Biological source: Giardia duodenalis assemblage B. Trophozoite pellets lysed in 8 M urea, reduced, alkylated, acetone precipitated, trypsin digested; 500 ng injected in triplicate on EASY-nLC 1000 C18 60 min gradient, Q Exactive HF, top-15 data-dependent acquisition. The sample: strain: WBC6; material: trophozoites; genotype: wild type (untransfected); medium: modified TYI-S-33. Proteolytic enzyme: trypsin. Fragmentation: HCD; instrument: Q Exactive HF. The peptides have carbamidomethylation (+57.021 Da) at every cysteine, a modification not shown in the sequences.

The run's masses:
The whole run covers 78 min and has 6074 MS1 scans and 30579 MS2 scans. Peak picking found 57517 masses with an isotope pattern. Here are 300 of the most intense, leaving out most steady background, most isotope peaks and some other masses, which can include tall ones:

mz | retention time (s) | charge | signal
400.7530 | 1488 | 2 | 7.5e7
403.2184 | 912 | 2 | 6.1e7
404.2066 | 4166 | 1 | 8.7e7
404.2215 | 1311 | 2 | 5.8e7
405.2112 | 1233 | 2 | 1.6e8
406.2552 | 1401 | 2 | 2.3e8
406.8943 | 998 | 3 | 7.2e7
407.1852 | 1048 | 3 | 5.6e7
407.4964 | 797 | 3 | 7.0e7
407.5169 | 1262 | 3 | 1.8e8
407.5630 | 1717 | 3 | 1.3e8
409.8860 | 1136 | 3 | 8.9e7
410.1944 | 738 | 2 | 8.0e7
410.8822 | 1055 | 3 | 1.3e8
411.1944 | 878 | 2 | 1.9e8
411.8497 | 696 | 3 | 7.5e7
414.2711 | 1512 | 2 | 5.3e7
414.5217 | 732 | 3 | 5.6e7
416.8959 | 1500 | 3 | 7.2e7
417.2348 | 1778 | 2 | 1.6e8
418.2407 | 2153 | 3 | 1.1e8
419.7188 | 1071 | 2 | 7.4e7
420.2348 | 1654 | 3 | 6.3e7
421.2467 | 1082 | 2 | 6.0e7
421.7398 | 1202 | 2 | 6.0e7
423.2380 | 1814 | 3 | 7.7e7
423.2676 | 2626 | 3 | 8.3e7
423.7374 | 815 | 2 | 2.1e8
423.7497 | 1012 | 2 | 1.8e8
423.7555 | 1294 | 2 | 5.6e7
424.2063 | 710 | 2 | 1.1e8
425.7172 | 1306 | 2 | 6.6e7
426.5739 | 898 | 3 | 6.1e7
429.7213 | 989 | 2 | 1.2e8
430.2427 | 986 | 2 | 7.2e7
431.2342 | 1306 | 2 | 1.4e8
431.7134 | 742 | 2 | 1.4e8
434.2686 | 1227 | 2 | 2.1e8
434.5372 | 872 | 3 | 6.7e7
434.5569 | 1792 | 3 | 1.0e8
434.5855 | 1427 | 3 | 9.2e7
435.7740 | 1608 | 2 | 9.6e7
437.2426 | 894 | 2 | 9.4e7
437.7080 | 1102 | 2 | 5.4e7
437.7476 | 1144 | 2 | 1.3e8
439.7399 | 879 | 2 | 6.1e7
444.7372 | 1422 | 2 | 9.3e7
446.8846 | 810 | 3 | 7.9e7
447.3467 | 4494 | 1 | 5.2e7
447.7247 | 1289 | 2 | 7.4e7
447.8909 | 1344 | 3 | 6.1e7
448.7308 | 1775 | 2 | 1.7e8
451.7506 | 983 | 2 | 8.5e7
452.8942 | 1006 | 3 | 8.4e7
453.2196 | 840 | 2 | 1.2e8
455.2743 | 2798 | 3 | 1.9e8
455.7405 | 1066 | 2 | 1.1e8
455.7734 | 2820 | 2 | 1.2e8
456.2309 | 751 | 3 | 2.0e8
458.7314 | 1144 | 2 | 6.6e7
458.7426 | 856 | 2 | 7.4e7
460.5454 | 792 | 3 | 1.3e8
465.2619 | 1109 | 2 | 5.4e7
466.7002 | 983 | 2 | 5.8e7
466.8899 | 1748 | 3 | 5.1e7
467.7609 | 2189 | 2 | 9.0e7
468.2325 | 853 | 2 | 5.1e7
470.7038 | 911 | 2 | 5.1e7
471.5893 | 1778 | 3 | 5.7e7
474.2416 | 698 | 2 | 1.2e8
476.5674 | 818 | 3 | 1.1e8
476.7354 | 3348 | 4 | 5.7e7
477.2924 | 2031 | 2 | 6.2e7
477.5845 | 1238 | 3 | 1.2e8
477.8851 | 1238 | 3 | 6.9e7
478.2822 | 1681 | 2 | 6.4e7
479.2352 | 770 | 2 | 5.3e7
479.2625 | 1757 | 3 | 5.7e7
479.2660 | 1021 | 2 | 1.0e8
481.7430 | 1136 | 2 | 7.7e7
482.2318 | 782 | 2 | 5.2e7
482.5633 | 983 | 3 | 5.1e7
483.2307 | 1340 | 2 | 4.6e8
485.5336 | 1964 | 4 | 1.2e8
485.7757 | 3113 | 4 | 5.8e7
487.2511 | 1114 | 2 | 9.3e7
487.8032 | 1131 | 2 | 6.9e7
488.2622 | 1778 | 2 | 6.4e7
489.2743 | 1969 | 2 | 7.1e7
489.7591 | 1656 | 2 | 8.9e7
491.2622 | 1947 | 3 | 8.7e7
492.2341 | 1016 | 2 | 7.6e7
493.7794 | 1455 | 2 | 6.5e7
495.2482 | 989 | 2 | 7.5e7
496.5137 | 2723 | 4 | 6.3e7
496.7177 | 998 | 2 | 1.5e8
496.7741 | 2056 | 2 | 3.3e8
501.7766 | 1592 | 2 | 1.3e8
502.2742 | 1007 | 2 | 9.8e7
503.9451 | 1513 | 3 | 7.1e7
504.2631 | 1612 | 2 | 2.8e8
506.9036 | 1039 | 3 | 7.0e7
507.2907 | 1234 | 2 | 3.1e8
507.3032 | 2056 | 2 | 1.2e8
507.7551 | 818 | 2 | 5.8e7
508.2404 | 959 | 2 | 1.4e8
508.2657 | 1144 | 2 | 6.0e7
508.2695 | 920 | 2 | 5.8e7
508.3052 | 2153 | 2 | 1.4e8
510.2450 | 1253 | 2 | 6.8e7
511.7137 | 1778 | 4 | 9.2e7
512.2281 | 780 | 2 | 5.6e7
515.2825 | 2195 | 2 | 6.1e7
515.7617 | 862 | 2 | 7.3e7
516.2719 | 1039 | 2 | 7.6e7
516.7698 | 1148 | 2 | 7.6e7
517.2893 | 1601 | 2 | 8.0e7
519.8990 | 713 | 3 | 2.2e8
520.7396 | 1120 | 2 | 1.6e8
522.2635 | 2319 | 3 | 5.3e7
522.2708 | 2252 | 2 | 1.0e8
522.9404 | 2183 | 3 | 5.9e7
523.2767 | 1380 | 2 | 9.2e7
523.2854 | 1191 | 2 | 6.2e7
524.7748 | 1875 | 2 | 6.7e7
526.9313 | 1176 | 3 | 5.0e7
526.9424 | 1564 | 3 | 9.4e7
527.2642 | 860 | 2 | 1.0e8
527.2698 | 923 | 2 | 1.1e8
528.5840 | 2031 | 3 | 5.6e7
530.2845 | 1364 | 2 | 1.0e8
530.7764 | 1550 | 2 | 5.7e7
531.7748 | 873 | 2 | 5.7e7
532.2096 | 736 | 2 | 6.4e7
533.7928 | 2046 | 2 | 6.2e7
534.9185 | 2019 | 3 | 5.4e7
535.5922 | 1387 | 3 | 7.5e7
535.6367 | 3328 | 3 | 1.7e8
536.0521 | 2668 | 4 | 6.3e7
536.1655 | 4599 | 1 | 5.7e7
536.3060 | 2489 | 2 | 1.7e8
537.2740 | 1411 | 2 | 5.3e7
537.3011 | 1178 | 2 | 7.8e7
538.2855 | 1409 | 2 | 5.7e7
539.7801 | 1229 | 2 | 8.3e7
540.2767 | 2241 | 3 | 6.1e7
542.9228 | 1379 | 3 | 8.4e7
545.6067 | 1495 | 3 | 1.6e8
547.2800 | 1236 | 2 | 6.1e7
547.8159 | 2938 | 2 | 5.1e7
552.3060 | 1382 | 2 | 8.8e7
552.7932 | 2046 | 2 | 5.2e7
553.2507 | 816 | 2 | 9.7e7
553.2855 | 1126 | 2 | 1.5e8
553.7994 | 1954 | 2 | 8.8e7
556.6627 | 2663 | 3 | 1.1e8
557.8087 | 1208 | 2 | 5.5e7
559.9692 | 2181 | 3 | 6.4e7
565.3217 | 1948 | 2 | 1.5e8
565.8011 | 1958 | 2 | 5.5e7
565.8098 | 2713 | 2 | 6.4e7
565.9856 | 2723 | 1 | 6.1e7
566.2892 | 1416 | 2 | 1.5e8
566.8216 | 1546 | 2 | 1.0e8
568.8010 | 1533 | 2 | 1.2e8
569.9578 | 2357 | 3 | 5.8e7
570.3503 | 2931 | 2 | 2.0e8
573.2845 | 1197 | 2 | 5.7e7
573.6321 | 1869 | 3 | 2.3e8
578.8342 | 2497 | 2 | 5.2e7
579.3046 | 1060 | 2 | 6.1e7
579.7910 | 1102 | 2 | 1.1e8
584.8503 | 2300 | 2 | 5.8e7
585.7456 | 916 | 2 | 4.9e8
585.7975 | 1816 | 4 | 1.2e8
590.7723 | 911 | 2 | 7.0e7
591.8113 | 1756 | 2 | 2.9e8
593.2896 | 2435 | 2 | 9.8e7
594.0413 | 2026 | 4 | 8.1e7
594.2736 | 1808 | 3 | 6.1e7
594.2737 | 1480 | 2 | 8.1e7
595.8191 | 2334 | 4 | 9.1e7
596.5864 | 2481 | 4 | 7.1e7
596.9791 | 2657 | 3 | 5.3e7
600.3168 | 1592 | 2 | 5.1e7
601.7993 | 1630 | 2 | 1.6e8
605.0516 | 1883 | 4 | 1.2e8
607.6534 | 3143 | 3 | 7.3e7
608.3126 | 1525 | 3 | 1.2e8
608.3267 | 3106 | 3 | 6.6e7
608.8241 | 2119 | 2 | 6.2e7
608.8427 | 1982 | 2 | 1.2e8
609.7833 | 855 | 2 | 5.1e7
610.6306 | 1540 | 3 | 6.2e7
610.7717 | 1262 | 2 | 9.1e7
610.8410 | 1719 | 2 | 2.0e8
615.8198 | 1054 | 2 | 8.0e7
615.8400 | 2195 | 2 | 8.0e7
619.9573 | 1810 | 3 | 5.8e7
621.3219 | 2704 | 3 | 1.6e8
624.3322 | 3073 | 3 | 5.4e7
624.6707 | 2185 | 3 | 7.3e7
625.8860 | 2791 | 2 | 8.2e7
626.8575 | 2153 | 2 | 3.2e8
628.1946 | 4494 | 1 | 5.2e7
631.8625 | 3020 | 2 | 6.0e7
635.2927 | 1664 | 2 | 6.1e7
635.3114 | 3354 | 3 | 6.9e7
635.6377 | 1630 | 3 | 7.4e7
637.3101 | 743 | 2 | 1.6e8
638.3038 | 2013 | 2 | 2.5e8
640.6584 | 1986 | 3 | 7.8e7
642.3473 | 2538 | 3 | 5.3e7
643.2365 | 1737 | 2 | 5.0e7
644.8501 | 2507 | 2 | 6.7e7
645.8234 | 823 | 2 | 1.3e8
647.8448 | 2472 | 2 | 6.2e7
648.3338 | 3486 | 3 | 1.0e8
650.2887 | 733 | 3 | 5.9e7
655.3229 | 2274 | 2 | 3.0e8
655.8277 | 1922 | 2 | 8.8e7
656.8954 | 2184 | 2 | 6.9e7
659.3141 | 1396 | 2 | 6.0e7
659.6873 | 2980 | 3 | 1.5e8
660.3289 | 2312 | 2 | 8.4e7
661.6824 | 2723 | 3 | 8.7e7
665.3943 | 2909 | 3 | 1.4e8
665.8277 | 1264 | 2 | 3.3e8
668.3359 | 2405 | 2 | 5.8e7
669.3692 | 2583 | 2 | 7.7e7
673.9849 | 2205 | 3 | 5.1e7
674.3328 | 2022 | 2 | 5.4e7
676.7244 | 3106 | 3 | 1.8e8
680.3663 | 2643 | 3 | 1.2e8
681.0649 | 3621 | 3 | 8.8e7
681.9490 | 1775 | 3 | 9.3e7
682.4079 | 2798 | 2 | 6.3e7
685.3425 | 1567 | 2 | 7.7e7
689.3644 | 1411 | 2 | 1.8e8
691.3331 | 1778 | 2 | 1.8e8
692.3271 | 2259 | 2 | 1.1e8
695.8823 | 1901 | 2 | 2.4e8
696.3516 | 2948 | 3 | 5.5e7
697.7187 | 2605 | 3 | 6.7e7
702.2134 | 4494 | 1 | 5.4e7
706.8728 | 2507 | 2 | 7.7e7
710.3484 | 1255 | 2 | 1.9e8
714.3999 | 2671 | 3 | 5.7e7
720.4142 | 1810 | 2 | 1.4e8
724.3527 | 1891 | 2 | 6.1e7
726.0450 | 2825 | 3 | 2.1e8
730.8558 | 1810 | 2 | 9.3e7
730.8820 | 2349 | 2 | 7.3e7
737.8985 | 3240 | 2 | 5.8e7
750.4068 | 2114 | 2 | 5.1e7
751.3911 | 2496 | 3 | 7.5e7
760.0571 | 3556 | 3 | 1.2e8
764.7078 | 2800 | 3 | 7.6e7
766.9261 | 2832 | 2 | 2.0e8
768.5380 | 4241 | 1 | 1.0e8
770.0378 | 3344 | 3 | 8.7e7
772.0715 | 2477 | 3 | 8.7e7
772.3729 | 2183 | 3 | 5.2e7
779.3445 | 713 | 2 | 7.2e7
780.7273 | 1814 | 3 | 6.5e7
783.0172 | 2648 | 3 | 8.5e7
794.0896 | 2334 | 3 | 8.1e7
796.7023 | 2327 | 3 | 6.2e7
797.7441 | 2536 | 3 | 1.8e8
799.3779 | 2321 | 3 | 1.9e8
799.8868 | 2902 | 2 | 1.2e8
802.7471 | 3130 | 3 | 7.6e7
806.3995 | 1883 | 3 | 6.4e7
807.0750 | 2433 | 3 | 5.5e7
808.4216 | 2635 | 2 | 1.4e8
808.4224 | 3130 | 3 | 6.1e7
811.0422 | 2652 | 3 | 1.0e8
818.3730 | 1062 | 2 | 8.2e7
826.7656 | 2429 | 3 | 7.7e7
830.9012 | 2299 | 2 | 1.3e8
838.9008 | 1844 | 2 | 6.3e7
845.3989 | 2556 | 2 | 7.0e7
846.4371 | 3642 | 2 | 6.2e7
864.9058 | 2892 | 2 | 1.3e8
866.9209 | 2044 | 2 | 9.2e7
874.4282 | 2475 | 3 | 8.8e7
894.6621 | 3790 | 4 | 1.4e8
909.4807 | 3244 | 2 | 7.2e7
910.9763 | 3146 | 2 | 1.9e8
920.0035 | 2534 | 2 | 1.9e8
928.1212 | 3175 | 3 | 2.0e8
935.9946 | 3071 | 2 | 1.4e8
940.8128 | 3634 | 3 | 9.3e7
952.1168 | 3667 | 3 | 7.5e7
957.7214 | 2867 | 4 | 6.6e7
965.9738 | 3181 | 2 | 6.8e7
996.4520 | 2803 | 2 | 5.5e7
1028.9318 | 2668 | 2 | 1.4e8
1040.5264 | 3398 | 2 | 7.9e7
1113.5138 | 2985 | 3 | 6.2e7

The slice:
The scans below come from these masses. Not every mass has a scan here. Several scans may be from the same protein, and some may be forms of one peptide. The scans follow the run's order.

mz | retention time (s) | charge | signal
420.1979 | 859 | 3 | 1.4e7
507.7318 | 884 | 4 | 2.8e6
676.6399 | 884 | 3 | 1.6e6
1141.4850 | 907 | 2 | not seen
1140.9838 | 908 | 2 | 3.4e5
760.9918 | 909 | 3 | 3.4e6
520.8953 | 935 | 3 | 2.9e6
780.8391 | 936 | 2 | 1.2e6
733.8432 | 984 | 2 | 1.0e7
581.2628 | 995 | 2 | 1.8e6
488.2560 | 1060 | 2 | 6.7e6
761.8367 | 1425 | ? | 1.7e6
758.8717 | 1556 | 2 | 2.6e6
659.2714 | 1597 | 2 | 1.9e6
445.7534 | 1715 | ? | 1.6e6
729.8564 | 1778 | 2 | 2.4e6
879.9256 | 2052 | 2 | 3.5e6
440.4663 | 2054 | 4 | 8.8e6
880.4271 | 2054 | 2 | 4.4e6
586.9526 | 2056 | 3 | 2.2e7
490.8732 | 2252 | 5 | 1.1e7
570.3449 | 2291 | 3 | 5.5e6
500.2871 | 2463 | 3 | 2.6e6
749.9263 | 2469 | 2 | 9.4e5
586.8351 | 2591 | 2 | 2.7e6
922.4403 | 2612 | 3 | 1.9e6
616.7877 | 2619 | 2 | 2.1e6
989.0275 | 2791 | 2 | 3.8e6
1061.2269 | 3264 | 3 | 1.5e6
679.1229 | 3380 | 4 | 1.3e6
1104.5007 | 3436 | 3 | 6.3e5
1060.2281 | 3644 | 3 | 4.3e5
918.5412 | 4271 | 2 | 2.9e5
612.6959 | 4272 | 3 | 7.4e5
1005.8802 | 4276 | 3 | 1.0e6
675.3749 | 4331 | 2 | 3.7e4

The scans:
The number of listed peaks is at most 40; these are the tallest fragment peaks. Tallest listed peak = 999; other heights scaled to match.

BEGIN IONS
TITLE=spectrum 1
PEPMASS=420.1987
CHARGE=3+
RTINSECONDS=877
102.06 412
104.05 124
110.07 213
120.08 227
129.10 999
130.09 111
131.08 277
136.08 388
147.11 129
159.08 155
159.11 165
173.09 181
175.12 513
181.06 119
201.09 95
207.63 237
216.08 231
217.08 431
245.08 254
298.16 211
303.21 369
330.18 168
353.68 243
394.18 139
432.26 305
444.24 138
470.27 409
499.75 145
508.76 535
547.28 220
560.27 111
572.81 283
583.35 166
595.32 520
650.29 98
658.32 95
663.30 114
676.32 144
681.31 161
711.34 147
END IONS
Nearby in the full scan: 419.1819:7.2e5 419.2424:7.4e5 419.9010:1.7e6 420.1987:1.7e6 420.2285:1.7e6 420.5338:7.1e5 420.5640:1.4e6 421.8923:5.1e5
Annotated peaks: 175.12 (y1 +R), 650.29 (y5), 394.18 (y6(2+) +H), 201.09 (b2 +AE), 173.09 (a2), 102.06 (Imm-E), 110.07 (Imm-H)
Peptide call: AEVTAHSDCIR
Conf.: good
Other contenders: none
Probably mixed in: LRAEIEDEKR (3+, m/z 420.23): 303.21 (y2), 432.26 (y3), 470.27 (b4), 547.28 (y4), 583.35 (b5), 676.32 (y5)

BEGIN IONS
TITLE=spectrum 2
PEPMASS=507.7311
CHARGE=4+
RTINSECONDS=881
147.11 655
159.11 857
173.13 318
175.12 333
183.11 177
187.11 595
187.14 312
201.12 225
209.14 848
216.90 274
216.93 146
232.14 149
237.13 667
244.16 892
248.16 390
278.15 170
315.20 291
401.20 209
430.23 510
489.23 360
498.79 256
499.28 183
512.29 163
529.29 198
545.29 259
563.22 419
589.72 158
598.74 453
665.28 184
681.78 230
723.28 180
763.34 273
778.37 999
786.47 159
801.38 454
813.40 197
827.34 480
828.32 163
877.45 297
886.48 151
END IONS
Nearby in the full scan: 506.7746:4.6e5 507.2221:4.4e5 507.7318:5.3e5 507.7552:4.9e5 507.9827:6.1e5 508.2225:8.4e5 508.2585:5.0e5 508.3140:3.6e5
Annotated peaks: 147.11 (y1 +K), 244.16 (y2 +P), 315.20 (y3 +A), 430.23 (y4 +D), 529.29 (y5 +V), 563.22 (b10-18(2+)), 598.74 (b11-18(2+))
Peptide call: ESVGEHDHHDAPSTVDAPK
Conf.: good
Other contenders: none

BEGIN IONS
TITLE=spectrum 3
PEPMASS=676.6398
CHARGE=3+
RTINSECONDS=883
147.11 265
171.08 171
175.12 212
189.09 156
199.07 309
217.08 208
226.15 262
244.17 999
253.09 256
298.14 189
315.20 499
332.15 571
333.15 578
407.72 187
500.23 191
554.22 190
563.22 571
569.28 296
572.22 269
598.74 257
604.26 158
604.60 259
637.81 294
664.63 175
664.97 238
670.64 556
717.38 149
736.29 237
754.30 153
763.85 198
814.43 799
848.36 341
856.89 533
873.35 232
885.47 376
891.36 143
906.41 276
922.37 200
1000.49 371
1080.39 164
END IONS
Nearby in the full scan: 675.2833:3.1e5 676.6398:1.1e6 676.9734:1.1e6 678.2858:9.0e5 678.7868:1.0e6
The same neutral mass as scan 2, at another charge and at about the same time. Recurring here: that scan's y1, y2 and y3.
Annotated peaks: 147.11 (y1 +K), 244.17 (y2 +P), 315.20 (y3 +A), 717.38 (y7), 814.43 (y8 +P), 407.72 (y8(2+)), 885.47 (y9 +A), 1000.49 (y10 +D), 569.28 (y11(2+) +H), 637.81 (y12(2+) +H), 763.85 (y14(2+) +HD), 856.89 (y16(2+) +GE), 217.08 (b2 +ES), 754.30 (b7), 891.36 (b8 +H), 572.22 (b10(2+) +HD), 226.15 (y2-18), 199.07 (b2-18), 298.14 (b3-18), 736.29 (b7-18), 873.35 (b8-18), 563.22 (b10-18(2+)), 598.74 (b11-18(2+)), 848.36 (b16-18(2+)), 189.09 (a2), 670.64 (precursor-18(3+)), 253.09 (int. HD), 500.23 (int. PSTVD)
Peptide call: ESVGEHDHHDAPSTVDAPK
Conf.: firm
Other contenders: none

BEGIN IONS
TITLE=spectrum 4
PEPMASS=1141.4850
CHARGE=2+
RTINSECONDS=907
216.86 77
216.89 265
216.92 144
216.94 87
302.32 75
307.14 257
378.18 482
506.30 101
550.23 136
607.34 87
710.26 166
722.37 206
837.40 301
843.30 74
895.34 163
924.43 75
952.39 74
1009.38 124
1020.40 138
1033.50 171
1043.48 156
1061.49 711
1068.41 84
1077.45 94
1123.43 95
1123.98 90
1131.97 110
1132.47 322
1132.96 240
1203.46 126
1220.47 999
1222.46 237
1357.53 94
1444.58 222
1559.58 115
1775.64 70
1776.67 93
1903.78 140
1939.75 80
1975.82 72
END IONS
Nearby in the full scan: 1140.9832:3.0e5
Annotated peaks: 307.14 (y2 +CK), 378.18 (y3 +A), 550.23 (y5 +GD), 710.26 (y6 +C), 895.34 (y9 +GGA), 1009.38 (y10 +N), 1123.43 (y11 +N), 1220.47 (y12 +P), 1357.53 (y13 +H), 1444.58 (y14 +S), 1559.58 (y15 +D), 1775.64 (y17 +TD), 1020.40 (y19(2+) +TY), 506.30 (b4), 607.34 (b5 +T), 722.37 (b6 +D), 837.40 (b7 +D), 924.43 (b8 +S), 1061.49 (b9 +H), 1903.78 (b18), 952.39 (b18(2+)), 1203.46 (y12-17), 1068.41 (y20-17(2+)), 1043.48 (b9-18), 1033.50 (a9), 1131.97 (precursor-18(2+)), 1132.47 (precursor-17(2+))
Peptide call: KLTYTDDSHPNNGGACGDACK with an M+1 precursor
Conf.: firm
Other contenders: none

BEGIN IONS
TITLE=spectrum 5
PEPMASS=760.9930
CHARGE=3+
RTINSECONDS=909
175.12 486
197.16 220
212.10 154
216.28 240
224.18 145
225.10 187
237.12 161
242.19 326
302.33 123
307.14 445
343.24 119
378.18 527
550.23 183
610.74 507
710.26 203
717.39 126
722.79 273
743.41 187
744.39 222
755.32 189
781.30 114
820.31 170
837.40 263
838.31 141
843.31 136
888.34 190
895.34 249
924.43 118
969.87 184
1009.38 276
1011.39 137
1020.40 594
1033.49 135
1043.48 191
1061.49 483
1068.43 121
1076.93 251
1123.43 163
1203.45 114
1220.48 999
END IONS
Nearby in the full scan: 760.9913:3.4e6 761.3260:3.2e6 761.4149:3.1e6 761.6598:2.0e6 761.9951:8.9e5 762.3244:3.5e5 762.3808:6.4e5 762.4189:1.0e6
Annotated peaks: 307.14 (y2 +CK), 378.18 (y3 +A), 550.23 (y5 +GD), 710.26 (y6 +C), 781.30 (y7 +A), 838.31 (y8 +G), 895.34 (y9 +G), 1009.38 (y10 +N), 1123.43 (y11 +N), 1220.48 (y12 +P), 610.74 (y12(2+)), 722.79 (y14(2+) +SH), 888.34 (y17(2+) +TDD), 969.87 (y18(2+) +Y), 1020.40 (y19(2+) +T), 1076.93 (y20(2+) +L), 242.19 (b2 +KL), 343.24 (b3 +T), 837.40 (b7), 924.43 (b8 +S), 1061.49 (b9 +H), 820.31 (y8-18), 1203.45 (y12-17), 1011.39 (y19-18(2+)), 1068.43 (y20-17(2+)), 224.18 (b2-18), 1043.48 (b9-18), 755.32 (precursor-17(3+)), 212.10 (int. PN), 225.10 (int. SH)
Peptide call: KLTYTDDSHPNNGGACGDACK
Conf.: firm
Other contenders: none

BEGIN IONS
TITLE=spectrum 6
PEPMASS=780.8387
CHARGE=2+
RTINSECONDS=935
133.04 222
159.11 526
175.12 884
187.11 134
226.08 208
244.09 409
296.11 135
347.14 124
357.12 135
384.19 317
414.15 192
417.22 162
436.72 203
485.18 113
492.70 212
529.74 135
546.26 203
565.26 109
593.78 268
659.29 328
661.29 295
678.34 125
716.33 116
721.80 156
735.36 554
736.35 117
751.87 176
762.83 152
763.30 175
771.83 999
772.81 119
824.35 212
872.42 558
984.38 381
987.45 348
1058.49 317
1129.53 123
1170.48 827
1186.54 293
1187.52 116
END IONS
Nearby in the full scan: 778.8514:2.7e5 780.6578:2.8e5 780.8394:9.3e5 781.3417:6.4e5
Annotated peaks: 175.12 (y1 +R), 678.34 (y6), 735.36 (y7 +G), 872.42 (y8 +H), 436.72 (y8(2+)), 987.45 (y9 +D), 1058.49 (y10 +A), 529.74 (y10(2+)), 1129.53 (y11 +A), 565.26 (y11(2+)), 1186.54 (y12 +G), 593.78 (y12(2+)), 659.29 (y13(2+) +M), 716.33 (y14(2+) +N), 244.09 (b2 +EN), 226.08 (b2-18), 357.12 (b3-18), 414.15 (b4-18), 485.18 (b5-18), 347.14 (a3), 771.83 (precursor-18(2+))
Peptide call: ENMGAADHGSSTLDR
Conf.: firm
Other contenders: none

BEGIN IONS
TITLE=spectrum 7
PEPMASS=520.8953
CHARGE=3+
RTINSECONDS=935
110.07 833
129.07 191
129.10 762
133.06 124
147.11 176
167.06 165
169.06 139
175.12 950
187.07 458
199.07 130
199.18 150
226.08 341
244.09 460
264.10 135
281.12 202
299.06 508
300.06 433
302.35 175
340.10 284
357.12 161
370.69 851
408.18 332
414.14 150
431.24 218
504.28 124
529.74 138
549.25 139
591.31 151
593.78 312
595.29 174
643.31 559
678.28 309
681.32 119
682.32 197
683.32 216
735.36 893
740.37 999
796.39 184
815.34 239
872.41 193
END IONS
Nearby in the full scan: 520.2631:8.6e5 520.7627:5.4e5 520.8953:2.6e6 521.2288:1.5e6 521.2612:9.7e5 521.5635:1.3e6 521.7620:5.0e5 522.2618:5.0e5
Same neutral mass as scan 6, at another charge and at about the same time. The peaks in common include scan 6's b2, y1, y7, y8, y10(2+) and y12(2+).
Annotated peaks: 175.12 (y1 +R), 504.28 (y4 +TLD), 591.31 (y5 +S), 735.36 (y7 +GS), 872.41 (y8 +H), 529.74 (y10(2+) +AD), 593.78 (y12(2+) +GA), 244.09 (b2 +EN), 226.08 (b2-18), 357.12 (b3-18), 414.14 (b4-18), 110.07 (Imm-H)
Peptide call: ENMGAADHGSSTLDR
Conf.: firm
Other contenders: none

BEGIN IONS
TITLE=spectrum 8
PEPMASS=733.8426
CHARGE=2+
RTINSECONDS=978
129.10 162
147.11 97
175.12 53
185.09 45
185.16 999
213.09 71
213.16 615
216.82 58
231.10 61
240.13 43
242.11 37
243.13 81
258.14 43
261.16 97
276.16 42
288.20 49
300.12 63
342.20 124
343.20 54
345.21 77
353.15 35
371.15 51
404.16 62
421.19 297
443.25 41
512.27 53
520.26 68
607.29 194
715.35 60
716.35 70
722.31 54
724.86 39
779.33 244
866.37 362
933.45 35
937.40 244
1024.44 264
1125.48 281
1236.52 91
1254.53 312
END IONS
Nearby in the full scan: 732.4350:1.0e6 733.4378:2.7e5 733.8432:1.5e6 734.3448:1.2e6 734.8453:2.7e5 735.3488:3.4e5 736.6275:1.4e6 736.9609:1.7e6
Annotated peaks: 147.11 (y1 +K), 261.16 (y2 +N), 421.19 (y3 +C), 520.26 (y4 +V), 607.29 (y5 +S), 722.31 (y6 +D), 779.33 (y7 +G), 866.37 (y8 +S), 937.40 (y9 +A), 1024.44 (y10 +S), 1125.48 (y11 +T), 1254.53 (y12 +E), 213.16 (b2 +VI), 342.20 (b3 +E), 443.25 (b4 +T), 129.10 (y1-18), 404.16 (y3-17), 1236.52 (y12-18), 512.27 (b5-18), 185.16 (a2), 213.09 (int. ET-18), 231.10 (int. ET), 243.13 (int. IE)
Peptide call: VIETSASGDSVCNK
Conf.: firm
Other contenders: none

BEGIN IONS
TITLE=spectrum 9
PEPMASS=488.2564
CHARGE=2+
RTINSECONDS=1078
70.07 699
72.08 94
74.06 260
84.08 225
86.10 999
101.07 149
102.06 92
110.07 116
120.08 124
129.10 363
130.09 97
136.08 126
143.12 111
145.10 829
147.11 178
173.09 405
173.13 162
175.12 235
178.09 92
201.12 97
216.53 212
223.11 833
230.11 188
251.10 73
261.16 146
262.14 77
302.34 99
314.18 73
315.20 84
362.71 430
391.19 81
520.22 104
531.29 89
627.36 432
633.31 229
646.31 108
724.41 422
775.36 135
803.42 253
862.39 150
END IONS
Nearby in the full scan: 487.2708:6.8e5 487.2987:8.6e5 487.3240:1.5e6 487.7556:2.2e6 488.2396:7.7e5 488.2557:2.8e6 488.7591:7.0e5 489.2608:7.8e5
Annotated peaks: 147.11 (y1 +K), 262.14 (y2 +D), 391.19 (y3 +E), 520.22 (y4 +E), 633.31 (y5 +I), 803.42 (y7 +GI), 173.09 (b2 +TA), 230.11 (b3 +G), 129.10 (y1-18), 130.09 (y1-17), 74.06 (a1), 145.10 (a2), 84.08 (Imm-K-17), 86.10 (Imm-L/I), 102.06 (Imm-E)
Peptide call: TAGIIEEDK
Conf.: good
Other contenders: none
Probably mixed in: LSEDEINR (2+, m/z 488.24): 175.12 (y1), 201.12 (b2), 531.29 (y4), 646.31 (y5), 775.36 (y6), 862.39 (y7)

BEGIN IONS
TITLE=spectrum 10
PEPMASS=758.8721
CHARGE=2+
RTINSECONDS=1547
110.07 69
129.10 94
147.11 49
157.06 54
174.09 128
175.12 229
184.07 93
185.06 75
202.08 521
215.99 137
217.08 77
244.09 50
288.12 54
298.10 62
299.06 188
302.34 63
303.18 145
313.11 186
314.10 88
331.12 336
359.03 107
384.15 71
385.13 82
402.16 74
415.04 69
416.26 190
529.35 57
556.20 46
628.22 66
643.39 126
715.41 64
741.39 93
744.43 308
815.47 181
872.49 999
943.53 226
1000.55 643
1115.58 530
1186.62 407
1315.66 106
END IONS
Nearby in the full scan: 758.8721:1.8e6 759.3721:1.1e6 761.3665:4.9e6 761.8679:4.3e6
Annotated peaks: 175.12 (y1 +R), 303.18 (y2 +Q), 416.26 (y3 +L), 529.35 (y4 +I), 643.39 (y5 +N), 744.43 (y6 +T), 815.47 (y7 +A), 872.49 (y8 +G), 943.53 (y9 +A), 1000.55 (y10 +G), 1115.58 (y11 +D), 1186.62 (y12 +A), 1315.66 (y13 +E), 202.08 (b2 +NS), 331.12 (b3 +E), 402.16 (b4 +A), 184.07 (b2-18), 185.06 (b2-17), 313.11 (b3-18), 314.10 (b3-17), 384.15 (b4-18), 385.13 (b4-17), 556.20 (b6-18), 628.22 (b7-17), 174.09 (a2), 217.08 (int. SE), 244.09 (int. ADG), 288.12 (int. SEA)
Peptide call: NSEADGAGATNILQR
Conf.: firm
Other contenders: none

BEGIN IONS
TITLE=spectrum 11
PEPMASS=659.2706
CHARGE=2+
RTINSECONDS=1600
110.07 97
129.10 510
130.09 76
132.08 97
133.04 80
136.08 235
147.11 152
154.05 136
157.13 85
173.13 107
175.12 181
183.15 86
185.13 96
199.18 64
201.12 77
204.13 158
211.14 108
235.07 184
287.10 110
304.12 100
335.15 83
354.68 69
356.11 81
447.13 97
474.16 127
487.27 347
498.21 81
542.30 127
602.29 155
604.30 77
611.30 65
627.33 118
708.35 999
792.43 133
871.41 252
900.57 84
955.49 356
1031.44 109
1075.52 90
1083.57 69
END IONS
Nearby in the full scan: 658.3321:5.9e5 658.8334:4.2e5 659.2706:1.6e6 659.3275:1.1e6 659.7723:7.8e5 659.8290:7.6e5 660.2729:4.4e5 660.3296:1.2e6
Annotated peaks: 175.12 (y1 +R), 335.15 (y2 +C), 498.21 (y3 +Y), 611.30 (y4 +L), 708.35 (y5 +P), 354.68 (y5(2+)), 871.41 (y6 +Y), 1031.44 (y7 +C), 287.10 (b3 +DGN), 447.13 (b4 +C), 133.04 (Imm-C(cam)), 136.08 (Imm-Y)
Peptide call: DGNCYPLYCR
Conf.: firm
Other contenders: none

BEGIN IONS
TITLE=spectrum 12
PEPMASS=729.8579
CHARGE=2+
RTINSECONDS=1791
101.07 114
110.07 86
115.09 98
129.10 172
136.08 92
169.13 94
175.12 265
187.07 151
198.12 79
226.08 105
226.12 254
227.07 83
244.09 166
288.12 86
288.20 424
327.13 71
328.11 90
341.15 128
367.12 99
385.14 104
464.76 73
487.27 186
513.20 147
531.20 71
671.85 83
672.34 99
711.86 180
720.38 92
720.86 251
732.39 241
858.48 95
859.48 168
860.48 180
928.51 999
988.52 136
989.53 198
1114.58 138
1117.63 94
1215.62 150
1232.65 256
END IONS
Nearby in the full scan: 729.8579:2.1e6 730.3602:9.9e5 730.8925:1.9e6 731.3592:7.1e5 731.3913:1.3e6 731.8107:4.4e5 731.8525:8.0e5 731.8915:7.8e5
Annotated peaks: 175.12 (y1 +R), 288.20 (y2 +L), 732.39 (y6), 928.51 (y8 +PV), 464.76 (y8(2+)), 1114.58 (y10 +GE), 1215.62 (y11 +T), 244.09 (b2 +QD), 531.20 (b5 +TGE), 226.08 (b2-18), 227.07 (b2-17), 327.13 (b3-18), 328.11 (b3-17), 385.14 (b4-17), 513.20 (b5-18), 101.07 (a1), 187.07 (int. GE), 288.12 (int. TGE)
Peptide call: QDTGEPVTVEDLR
Conf.: firm
Other contenders: none

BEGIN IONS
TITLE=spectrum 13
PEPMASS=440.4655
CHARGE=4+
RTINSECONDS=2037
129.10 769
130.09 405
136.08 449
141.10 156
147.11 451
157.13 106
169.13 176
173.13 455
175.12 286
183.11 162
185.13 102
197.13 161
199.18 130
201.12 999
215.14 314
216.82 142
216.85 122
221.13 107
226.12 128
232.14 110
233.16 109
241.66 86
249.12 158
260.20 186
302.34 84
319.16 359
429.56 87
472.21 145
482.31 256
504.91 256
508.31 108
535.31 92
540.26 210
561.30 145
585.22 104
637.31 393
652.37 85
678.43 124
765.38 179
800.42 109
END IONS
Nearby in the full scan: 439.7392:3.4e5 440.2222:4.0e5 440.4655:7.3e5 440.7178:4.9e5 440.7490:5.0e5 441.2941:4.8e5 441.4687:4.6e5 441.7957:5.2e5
Annotated peaks: 147.11 (y1 +K), 260.20 (y2 +L), 508.31 (y4 +TF), 800.42 (y6 +YE), 429.56 (y10(3+)), 129.10 (y1-18), 130.09 (y1-17), 201.12 (a2), 136.08 (Imm-Y)
Peptide call: DLEDDKDKYETFLK
Conf.: good
Other contenders: none

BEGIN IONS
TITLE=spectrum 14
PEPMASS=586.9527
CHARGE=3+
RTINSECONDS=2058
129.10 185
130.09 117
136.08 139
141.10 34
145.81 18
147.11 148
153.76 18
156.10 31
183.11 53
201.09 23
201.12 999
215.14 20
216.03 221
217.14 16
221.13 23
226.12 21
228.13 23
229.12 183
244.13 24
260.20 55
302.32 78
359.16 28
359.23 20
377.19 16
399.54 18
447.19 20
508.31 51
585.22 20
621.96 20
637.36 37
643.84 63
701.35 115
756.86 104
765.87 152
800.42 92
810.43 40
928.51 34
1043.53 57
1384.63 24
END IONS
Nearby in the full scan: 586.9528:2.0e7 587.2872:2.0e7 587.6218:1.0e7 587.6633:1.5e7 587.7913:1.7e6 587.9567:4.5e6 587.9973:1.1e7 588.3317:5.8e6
The same neutral mass as scan 13, in a different charge state and at about the same time. The peaks in common include that scan's y1, y2, y4 and y6.
Annotated peaks: 147.11 (y1 +K), 260.20 (y2 +L), 508.31 (y4 +TF), 637.36 (y5 +E), 800.42 (y6 +Y), 928.51 (y7 +K), 1043.53 (y8 +D), 643.84 (y10(2+) +DK), 701.35 (y11(2+) +D), 765.87 (y12(2+) +E), 229.12 (b2 +DL), 129.10 (y1-18), 130.09 (y1-17), 756.86 (y12-18(2+)), 201.12 (a2), 244.13 (int. DK), 136.08 (Imm-Y)
Peptide call: DLEDDKDKYETFLK
Conf.: firm
Other contenders: none

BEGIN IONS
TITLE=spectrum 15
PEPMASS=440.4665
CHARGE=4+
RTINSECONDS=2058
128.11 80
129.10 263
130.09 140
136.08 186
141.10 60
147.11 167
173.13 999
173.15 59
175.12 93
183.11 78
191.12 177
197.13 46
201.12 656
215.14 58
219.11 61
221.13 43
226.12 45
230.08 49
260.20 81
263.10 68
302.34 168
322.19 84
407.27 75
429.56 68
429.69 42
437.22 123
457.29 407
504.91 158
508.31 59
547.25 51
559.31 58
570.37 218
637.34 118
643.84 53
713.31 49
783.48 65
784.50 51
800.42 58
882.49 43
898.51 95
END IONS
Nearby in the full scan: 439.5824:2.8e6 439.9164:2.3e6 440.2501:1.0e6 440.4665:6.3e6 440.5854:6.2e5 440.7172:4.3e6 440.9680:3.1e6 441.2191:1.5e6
The same neutral mass as scan 14, in a different charge state and at about the same time. Shared peaks include scan 14's y1, y2, y4, y6 and y10(2+).
Annotated peaks: 147.11 (y1 +K), 260.20 (y2 +L), 407.27 (y3 +F), 508.31 (y4 +T), 800.42 (y6 +YE), 643.84 (y10(2+)), 429.56 (y10(3+)), 129.10 (y1-18), 130.09 (y1-17), 201.12 (a2), 136.08 (Imm-Y)
Peptide call: DLEDDKDKYETFLK
Conf.: good
Other contenders: none

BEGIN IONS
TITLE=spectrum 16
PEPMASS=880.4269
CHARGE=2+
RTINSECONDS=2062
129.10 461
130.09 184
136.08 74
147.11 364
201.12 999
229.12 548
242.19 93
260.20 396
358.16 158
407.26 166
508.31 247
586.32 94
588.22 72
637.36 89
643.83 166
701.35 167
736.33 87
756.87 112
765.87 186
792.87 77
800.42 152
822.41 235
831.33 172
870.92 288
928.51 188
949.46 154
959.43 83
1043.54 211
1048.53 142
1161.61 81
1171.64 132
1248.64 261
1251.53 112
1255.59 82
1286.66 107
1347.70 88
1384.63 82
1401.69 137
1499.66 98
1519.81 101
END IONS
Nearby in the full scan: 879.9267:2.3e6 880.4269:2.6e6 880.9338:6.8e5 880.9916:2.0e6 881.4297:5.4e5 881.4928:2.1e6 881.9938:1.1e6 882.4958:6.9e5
Annotated peaks: 147.11 (y1 +K), 260.20 (y2 +L), 407.26 (y3 +F), 508.31 (y4 +T), 637.36 (y5 +E), 800.42 (y6 +Y), 928.51 (y7 +K), 1043.54 (y8 +D), 1171.64 (y9 +K), 586.32 (y9(2+)), 1286.66 (y10 +D), 643.83 (y10(2+)), 1401.69 (y11 +D), 701.35 (y11(2+)), 765.87 (y12(2+) +E), 822.41 (y13(2+) +L), 229.12 (b2 +DL), 358.16 (b3 +E), 588.22 (b5 +DD), 831.33 (b7 +KD), 959.43 (b8 +K), 1251.53 (b10 +YE), 1499.66 (b12 +TF), 129.10 (y1-18), 130.09 (y1-17), 242.19 (y2-18), 756.87 (y12-18(2+)), 201.12 (a2), 870.92 (precursor-18(2+)), 136.08 (Imm-Y)
Peptide call: DLEDDKDKYETFLK with an M+1 precursor
Conf.: firm
Other contenders: none

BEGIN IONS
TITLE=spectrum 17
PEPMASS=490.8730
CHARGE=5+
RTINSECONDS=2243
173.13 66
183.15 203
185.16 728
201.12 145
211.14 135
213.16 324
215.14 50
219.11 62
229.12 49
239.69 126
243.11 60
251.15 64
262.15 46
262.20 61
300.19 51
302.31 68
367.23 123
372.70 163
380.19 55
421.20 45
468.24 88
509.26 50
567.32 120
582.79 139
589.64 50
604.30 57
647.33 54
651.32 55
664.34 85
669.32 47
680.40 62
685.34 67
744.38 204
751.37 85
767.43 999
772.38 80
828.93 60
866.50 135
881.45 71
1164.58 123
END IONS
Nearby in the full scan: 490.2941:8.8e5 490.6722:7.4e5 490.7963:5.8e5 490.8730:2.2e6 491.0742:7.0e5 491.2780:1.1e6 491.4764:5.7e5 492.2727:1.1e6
Annotated peaks: none
Peptide call: no peptide assigned

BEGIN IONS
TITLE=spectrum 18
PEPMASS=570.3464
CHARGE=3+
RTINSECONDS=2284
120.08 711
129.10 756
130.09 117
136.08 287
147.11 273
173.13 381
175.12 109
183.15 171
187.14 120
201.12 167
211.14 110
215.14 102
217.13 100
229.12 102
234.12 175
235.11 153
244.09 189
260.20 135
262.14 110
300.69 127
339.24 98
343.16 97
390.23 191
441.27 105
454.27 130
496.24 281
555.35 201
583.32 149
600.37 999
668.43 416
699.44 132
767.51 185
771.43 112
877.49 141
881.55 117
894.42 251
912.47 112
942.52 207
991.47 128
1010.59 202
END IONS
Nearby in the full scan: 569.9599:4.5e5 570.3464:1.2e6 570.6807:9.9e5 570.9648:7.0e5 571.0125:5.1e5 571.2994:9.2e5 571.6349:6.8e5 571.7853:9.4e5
Annotated peaks: 147.11 (y1 +K), 262.14 (y2 +D), 390.23 (y3 +K), 600.37 (y5 +PI), 300.69 (y5(2+)), 699.44 (y6 +V), 942.52 (y8 +NE), 555.35 (b5), 668.43 (b6 +L), 767.51 (b7 +V), 881.55 (b8 +N), 441.27 (b8(2+)), 1010.59 (b9 +E), 129.10 (y1-18), 130.09 (y1-17), 211.14 (b2-17), 201.12 (int. DL-28), 229.12 (int. DL), 244.09 (int. NE), 339.24 (int. PIK), 343.16 (int. VNE), 454.27 (int. PIKD)
Peptide call: KVVDLLVNEVPIKDK
Conf.: firm
Other contenders: none

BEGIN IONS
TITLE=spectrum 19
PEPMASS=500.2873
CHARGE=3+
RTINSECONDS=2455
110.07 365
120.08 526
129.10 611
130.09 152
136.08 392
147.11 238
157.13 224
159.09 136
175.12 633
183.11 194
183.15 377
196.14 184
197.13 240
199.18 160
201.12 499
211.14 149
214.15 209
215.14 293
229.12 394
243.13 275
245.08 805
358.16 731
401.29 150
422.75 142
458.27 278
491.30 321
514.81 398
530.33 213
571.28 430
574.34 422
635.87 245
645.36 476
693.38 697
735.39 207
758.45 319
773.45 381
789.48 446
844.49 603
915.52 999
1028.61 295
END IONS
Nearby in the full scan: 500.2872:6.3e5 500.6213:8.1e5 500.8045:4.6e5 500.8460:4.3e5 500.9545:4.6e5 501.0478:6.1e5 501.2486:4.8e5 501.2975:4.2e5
Annotated peaks: 175.12 (y1 +R), 401.29 (y3 +LL), 530.33 (y4 +E), 645.36 (y5 +D), 773.45 (y6 +K), 844.49 (y7 +A), 422.75 (y7(2+)), 915.52 (y8 +A), 458.27 (y8(2+)), 1028.61 (y9 +L), 514.81 (y9(2+)), 635.87 (y11(2+) +EL), 693.38 (y12(2+) +D), 229.12 (b2 +ID), 358.16 (b3 +E), 201.12 (a2), 215.14 (int. EL-28), 243.13 (int. EL), 245.08 (int. DE)
Peptide call: IDELLAAKDELLR
Conf.: firm
Other contenders: none

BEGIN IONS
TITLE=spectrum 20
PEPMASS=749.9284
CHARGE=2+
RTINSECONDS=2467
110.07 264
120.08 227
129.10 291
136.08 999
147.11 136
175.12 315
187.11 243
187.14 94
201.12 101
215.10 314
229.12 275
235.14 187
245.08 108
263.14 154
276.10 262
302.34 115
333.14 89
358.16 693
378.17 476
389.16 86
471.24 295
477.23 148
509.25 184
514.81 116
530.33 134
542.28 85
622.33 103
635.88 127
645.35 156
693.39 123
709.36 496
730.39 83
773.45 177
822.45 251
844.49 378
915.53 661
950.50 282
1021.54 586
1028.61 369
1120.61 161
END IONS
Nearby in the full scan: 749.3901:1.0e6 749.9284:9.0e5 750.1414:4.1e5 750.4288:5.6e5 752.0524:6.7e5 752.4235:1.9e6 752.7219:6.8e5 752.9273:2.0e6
The same neutral mass as scan 19, at another charge and at about the same time. Recurring here: scan 19's y5, y6, y7, y8, y9, y9(2+), y11(2+) and y12(2+).
Annotated peaks: 175.12 (y1 +R), 530.33 (y4 +ELL), 645.35 (y5 +D), 773.45 (y6 +K), 844.49 (y7 +A), 915.53 (y8 +A), 1028.61 (y9 +L), 514.81 (y9(2+)), 635.88 (y11(2+) +EL), 693.39 (y12(2+) +D), 229.12 (b2 +ID), 358.16 (b3 +E), 471.24 (b4 +L), 201.12 (a2)
Peptide call: IDELLAAKDELLR
Conf.: firm
Other contenders: none

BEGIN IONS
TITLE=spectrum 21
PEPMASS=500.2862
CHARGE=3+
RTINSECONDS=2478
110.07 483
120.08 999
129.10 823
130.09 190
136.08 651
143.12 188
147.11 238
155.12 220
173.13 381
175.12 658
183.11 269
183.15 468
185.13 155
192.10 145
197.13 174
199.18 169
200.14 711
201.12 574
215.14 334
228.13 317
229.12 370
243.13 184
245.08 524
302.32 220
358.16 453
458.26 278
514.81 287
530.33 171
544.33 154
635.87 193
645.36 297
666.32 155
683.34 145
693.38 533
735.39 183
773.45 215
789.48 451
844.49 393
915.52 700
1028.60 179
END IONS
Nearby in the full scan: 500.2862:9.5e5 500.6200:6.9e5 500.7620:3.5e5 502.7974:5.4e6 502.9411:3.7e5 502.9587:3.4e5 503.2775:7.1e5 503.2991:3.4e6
Same precursor as scan 19 and at about the same time. The peaks in common include scan 19's y6, y7, y8, y8(2+), y9, y9(2+), y11(2+) and y12(2+).
Annotated peaks: 175.12 (y1 +R), 530.33 (y4 +ELL), 645.36 (y5 +D), 773.45 (y6 +K), 844.49 (y7 +A), 915.52 (y8 +A), 458.26 (y8(2+)), 1028.60 (y9 +L), 514.81 (y9(2+)), 635.87 (y11(2+) +EL), 693.38 (y12(2+) +D), 229.12 (b2 +ID), 358.16 (b3 +E), 201.12 (a2)
Peptide call: IDELLAAKDELLR
Conf.: firm
Other contenders: none

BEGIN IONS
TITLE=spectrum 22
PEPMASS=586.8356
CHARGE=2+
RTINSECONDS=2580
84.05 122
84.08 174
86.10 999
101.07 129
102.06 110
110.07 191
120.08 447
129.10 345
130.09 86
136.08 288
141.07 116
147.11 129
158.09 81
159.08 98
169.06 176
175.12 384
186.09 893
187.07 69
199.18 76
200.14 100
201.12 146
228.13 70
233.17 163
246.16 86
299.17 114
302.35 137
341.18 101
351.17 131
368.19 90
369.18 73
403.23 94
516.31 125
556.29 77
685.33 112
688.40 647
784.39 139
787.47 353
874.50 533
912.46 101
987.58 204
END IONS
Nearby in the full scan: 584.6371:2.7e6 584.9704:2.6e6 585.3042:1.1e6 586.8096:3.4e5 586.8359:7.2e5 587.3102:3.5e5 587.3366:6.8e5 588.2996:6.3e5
Annotated peaks: 175.12 (y1 +R), 403.23 (y3 +LD), 516.31 (y4 +L), 688.40 (y6 +TA), 787.47 (y7 +V), 874.50 (y8 +S), 987.58 (y9 +L), 186.09 (b2 +AN), 299.17 (b3 +L), 169.06 (b2-17), 368.19 (b4-18), 369.18 (b4-17), 158.09 (a2), 200.14 (int. NL-28), 201.12 (int. LS), 228.13 (int. NL), 86.10 (Imm-L/I)
Peptide call: ANLSVTALLDR
Conf.: firm
Other contenders: none

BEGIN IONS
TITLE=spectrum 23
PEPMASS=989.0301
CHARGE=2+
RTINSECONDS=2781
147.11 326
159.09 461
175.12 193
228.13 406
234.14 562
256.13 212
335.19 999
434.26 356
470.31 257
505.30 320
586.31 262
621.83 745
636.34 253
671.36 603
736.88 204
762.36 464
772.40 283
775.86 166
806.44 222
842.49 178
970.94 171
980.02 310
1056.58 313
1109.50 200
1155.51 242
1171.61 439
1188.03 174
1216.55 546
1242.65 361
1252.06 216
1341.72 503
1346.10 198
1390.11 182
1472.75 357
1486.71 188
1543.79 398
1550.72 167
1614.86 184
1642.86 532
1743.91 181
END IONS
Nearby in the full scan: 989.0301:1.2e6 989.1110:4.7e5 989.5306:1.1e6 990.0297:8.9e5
Annotated peaks: 147.11 (y1 +K), 1472.75 (y13), 736.88 (y13(2+)), 228.13 (b2 +LN), 980.02 (precursor-17(2+))
Peptide call: LNIYDNGIETDNLLLQK with an M+1 precursor
Conf.: speculative
Other contenders: GIKIFSM(ox)QNGAQKRPER with an M+1 precursor - speculative
More than one peptide fits the precursor and some of the fragments.
From: Uncharacterized protein (QR46_4152, A0A132NP43), if the peptide is right

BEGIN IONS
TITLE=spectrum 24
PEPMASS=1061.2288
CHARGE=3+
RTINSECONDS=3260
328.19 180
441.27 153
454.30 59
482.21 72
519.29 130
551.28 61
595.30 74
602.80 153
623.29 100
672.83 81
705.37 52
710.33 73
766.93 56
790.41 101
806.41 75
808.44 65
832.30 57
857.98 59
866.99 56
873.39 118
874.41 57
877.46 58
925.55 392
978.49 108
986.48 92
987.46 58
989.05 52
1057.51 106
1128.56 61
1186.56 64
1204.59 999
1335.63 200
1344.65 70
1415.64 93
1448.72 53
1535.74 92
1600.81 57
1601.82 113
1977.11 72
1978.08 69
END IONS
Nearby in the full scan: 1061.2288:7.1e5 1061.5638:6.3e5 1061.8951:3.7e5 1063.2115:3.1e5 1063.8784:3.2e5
Annotated peaks: 705.37 (y6), 806.41 (y7 +T), 877.46 (y8 +A), 978.49 (y9 +T), 1204.59 (y11 +PE), 602.80 (y11(2+)), 1335.63 (y12 +M), 1448.72 (y13 +L), 1535.74 (y14 +S), 1128.56 (y21(2+)), 328.19 (b3 +VID), 441.27 (b4 +L), 925.55 (b8), 766.93 (b14(2+)), 866.99 (b16(2+) +LS), 1977.11 (b18 +LM), 989.05 (b18(2+)), 1186.56 (y11-18), 857.98 (b16-18(2+))
Peptide call: VIDLINTRPPQVEGLSLMPETATCGDILK with an M+1 precursor
Conf.: good
Other contenders: none

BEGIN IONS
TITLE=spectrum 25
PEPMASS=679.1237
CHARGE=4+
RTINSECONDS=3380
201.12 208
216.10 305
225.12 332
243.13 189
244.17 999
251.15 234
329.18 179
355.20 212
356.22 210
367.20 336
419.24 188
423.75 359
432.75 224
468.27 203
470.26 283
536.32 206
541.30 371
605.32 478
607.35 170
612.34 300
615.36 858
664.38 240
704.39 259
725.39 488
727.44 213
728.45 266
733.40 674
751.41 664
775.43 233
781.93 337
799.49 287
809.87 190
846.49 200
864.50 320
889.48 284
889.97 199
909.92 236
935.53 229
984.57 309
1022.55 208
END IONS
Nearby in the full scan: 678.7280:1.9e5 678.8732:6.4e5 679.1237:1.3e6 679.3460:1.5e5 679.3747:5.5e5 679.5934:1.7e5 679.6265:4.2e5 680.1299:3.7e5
Annotated peaks: 244.17 (y2 +PK), 727.44 (y7), 725.39 (y14(2+)), 781.93 (y15(2+) +L), 251.15 (b2 +HI), 536.32 (b5 +ATL), 607.35 (b6 +A), 664.38 (b7 +G), 751.41 (b8 +S), 864.50 (b9 +L), 432.75 (b9(2+)), 935.53 (b10 +A), 468.27 (b10(2+)), 1022.55 (b11 +S), 889.48 (b18(2+)), 355.20 (y3-18), 733.40 (b8-18), 367.20 (b8-18(2+)), 846.49 (b9-18), 423.75 (b9-18(2+)), 201.12 (int. SL), 216.10 (int. SQ), 329.18 (int. SQL), 470.26 (int. QLVE)
Peptide call: HIATLAGSLASQLVEQASAHGIAIEPK with an M+1 precursor
Conf.: firm
Other contenders: none

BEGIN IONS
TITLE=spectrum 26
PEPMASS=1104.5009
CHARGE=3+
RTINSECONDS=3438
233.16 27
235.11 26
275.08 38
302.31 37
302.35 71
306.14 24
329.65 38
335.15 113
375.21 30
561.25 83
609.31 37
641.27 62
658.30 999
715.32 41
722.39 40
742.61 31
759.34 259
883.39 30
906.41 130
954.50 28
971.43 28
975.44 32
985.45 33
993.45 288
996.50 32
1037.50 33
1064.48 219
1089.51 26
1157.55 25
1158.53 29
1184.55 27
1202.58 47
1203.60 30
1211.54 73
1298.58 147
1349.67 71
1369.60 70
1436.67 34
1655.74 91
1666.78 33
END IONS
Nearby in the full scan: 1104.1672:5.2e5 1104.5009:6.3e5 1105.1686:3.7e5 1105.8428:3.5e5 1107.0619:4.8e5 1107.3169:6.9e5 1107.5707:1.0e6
Annotated peaks: 335.15 (y2 +CR), 561.25 (y4 +PE), 658.30 (y5 +P), 329.65 (y5(2+)), 759.34 (y6 +T), 906.41 (y7 +F), 993.45 (y8 +S), 1064.48 (y9 +A), 1211.54 (y10 +F), 1298.58 (y11 +S), 1369.60 (y12 +A), 375.21 (b3 +LFN), 609.31 (b5 +PH), 722.39 (b6 +I), 954.50 (b8 +MT), 1349.67 (b11 +TFF), 1666.78 (b14 +STE), 641.27 (y5-17), 975.44 (y8-18), 233.16 (a2), 275.08 (int. NC), 306.14 (int. ASF)
Peptide call: LFNPHIMTTFFSTENCASFASFTPPECR with an M+2 precursor
Conf.: good
Other contenders: LFNPHIMTTFFSTEN(deam)CASFASFTPPECR with an M+1 precursor - speculative
The 1 Da shift has two readings: isotope or deamidation.

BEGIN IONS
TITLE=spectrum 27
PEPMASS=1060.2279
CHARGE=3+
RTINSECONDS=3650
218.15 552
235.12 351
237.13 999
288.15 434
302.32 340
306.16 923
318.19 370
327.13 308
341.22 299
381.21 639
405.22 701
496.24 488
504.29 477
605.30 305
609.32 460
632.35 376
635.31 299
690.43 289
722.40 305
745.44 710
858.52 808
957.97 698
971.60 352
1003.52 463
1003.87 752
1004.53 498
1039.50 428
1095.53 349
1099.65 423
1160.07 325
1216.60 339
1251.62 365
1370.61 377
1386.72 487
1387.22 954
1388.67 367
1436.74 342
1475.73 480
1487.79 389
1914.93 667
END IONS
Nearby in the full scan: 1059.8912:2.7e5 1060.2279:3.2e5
Annotated peaks: 218.15 (y2 +AK), 381.21 (y3 +Y), 496.24 (y4 +D), 609.32 (y5 +L), 722.40 (y6 +L), 1251.62 (y11), 1475.73 (y13 +SH), 1914.93 (y17), 957.97 (y17(2+)), 1039.50 (y18(2+) +Y), 1160.07 (y20(2+) +LQ), 1216.60 (y21(2+) +I), 1386.72 (y24(2+) +VQL), 306.16 (b3 +APH), 405.22 (b4 +V), 504.29 (b5 +V), 632.35 (b6 +Q), 745.44 (b7 +L), 858.52 (b8 +I), 971.60 (b9 +L), 1099.65 (b10 +Q), 288.15 (b3-18), 235.12 (int. PH), 237.13 (int. HV), 327.13 (int. PND), 341.22 (int. VQL), 1387.22 (y24(2+) iso1)
Peptide call: APHVVQLILQYPNDISHDDVSLLLDYAK with an M+2 precursor
Conf.: firm
Other contenders: none

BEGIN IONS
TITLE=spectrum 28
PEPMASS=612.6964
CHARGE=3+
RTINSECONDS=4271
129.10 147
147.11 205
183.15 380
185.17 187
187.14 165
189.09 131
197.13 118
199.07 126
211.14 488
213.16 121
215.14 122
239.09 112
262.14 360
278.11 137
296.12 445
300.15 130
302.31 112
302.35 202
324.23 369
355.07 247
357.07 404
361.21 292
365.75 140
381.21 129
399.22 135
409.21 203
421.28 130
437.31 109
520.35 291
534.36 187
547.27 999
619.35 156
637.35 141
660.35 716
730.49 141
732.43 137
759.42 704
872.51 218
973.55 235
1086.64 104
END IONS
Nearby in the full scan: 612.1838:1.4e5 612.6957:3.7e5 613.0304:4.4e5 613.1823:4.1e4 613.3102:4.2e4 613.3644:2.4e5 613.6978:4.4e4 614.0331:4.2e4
Annotated peaks: 147.11 (y1 +K), 262.14 (y2 +D), 361.21 (y3 +V), 547.27 (y5 +GE), 660.35 (y6 +L), 759.42 (y7 +V), 872.51 (y8 +L), 973.55 (y9 +T), 1086.64 (y10 +L), 637.35 (b6), 129.10 (y1-18), 199.07 (b2-18), 296.12 (b3-18), 409.21 (b4-18), 619.35 (b6-18), 732.43 (b7-18), 189.09 (a2), 183.15 (int. PL-28), 185.17 (int. LV-28), 187.14 (int. LT-28), 197.13 (int. LT-18), 211.14 (int. PL), 213.16 (int. LV), 215.14 (int. LT), 300.15 (int. LGE), 324.23 (int. LPL), 399.22 (int. VLGE), 421.28 (int. PLPL), 437.31 (int. LPLI), 534.36 (int. PLPLI)
Peptide call: ESPLPLILTLVLGEVDK
Conf.: firm
Other contenders: none

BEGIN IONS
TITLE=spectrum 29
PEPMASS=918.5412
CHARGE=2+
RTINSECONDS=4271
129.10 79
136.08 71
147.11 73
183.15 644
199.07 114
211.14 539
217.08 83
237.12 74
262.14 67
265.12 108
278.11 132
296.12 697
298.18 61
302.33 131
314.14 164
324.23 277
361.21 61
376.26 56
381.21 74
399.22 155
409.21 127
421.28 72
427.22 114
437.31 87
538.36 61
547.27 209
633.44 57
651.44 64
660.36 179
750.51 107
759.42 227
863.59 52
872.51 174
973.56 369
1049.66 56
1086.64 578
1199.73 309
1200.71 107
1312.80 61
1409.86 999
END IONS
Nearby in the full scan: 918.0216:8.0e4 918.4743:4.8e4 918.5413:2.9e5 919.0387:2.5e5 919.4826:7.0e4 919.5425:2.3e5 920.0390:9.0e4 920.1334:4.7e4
Same neutral mass as scan 28, in a different charge state and at about the same time. Shared peaks include scan 28's y2, y3, y5, y6, y7, y8, y9 and y10.
Annotated peaks: 147.11 (y1 +K), 262.14 (y2 +D), 361.21 (y3 +V), 547.27 (y5 +GE), 660.36 (y6 +L), 759.42 (y7 +V), 872.51 (y8 +L), 973.56 (y9 +T), 1086.64 (y10 +L), 1199.73 (y11 +I), 1409.86 (y13 +PL), 217.08 (b2 +ES), 314.14 (b3 +P), 427.22 (b4 +L), 129.10 (y1-18), 199.07 (b2-18), 296.12 (b3-18), 409.21 (b4-18), 399.22 (a4), 183.15 (int. PL-28), 211.14 (int. PL), 298.18 (int. SPL), 324.23 (int. LPL), 421.28 (int. PLPL), 437.31 (int. LPLI), 538.36 (int. PLILT), 651.44 (int. PLILTL)
Peptide call: ESPLPLILTLVLGEVDK
Conf.: firm
Other contenders: none

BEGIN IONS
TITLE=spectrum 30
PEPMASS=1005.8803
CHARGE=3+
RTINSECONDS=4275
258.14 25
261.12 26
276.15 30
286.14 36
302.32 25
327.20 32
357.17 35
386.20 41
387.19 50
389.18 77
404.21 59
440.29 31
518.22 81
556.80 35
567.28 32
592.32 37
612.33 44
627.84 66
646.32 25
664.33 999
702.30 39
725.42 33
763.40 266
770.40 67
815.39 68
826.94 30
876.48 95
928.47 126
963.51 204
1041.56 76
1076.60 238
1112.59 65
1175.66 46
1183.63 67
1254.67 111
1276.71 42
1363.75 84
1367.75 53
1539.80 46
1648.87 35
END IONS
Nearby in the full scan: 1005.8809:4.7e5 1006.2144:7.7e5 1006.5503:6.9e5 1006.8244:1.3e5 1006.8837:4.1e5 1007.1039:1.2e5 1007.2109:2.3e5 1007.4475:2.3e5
Annotated peaks: 276.15 (y2 +EK), 404.21 (y3 +Q), 567.28 (y4 +Y), 664.33 (y5 +P), 763.40 (y6 +V), 876.48 (y7 +L), 963.51 (y8 +S), 1076.60 (y9 +L), 1175.66 (y10 +V), 1276.71 (y11 +T), 1363.75 (y12 +S), 1648.87 (y15 +GDI), 702.30 (b7), 815.39 (b8 +L), 928.47 (b9 +I), 1041.56 (b10 +L), 1112.59 (b11 +A), 556.80 (b11(2+)), 1183.63 (b12 +A), 592.32 (b12(2+)), 1254.67 (b13 +A), 627.84 (b13(2+)), 1367.75 (b14 +I), 1539.80 (b16 +GD), 770.40 (b16(2+)), 826.94 (b17(2+) +I), 258.14 (y2-18), 386.20 (y3-18), 387.19 (y3-17), 646.32 (y5-18), 261.12 (int. PY), 286.14 (int. IGD), 327.20 (int. LAAA), 357.17 (int. AIGD), 389.18 (int. PYQ), 518.22 (int. PYQE)
Peptide call: DKDGNTALILAAAIGDISTVLSLVPYQEK
Conf.: firm
Other contenders: none

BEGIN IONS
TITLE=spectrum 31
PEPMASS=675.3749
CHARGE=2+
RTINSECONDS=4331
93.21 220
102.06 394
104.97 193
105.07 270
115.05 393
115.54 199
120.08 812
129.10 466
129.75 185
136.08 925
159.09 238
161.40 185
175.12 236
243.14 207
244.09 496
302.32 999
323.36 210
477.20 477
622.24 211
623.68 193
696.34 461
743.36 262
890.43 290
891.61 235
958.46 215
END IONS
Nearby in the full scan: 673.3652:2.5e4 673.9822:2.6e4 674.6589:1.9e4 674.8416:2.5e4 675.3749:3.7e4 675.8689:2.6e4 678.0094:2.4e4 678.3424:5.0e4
Annotated peaks: none
Peptide call: unknown

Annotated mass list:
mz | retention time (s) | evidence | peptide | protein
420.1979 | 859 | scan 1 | AEVTAHSDCIR | -
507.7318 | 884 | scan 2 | ESVGEHDHHDAPSTVDAPK | -
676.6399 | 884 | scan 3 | ESVGEHDHHDAPSTVDAPK | -
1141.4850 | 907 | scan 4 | KLTYTDDSHPNNGGACGDACK with an M+1 precursor | -
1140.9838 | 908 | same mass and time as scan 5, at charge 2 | KLTYTDDSHPNNGGACGDACK | -
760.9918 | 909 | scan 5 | KLTYTDDSHPNNGGACGDACK | -
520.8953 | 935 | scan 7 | ENMGAADHGSSTLDR | -
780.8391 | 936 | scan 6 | ENMGAADHGSSTLDR | -
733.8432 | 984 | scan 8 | VIETSASGDSVCNK | -
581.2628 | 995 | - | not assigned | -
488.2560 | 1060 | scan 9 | TAGIIEEDK | -
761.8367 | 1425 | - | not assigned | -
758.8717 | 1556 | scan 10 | NSEADGAGATNILQR | -
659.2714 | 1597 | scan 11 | DGNCYPLYCR | -
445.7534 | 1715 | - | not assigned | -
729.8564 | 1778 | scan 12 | QDTGEPVTVEDLR | -
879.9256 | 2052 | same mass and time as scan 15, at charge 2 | DLEDDKDKYETFLK | -
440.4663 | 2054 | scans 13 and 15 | DLEDDKDKYETFLK | -
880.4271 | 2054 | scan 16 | DLEDDKDKYETFLK with an M+1 precursor | -
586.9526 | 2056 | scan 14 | DLEDDKDKYETFLK | -
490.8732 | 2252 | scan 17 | not assigned | -
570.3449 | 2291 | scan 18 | KVVDLLVNEVPIKDK | -
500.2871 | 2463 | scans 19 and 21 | IDELLAAKDELLR | -
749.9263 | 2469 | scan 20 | IDELLAAKDELLR | -
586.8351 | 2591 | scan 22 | ANLSVTALLDR | -
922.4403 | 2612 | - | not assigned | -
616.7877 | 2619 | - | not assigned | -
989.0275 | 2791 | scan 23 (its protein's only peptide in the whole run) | LNIYDNGIETDNLLLQK with an M+1 precursor (only a guess) | Uncharacterized protein (A0A132NP43), if the peptide is right (rests on one peptide)
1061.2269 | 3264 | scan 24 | VIDLINTRPPQVEGLSLMPETATCGDILK with an M+1 precursor | -
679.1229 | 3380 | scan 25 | HIATLAGSLASQLVEQASAHGIAIEPK with an M+1 precursor | -
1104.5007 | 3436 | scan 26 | LFNPHIMTTFFSTENCASFASFTPPECR with an M+2 precursor | -
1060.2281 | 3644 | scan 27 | APHVVQLILQYPNDISHDDVSLLLDYAK with an M+2 precursor | -
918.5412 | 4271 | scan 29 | ESPLPLILTLVLGEVDK | -
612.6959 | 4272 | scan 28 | ESPLPLILTLVLGEVDK | -
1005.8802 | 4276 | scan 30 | DKDGNTALILAAAIGDISTVLSLVPYQEK | -
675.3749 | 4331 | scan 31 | not assigned | -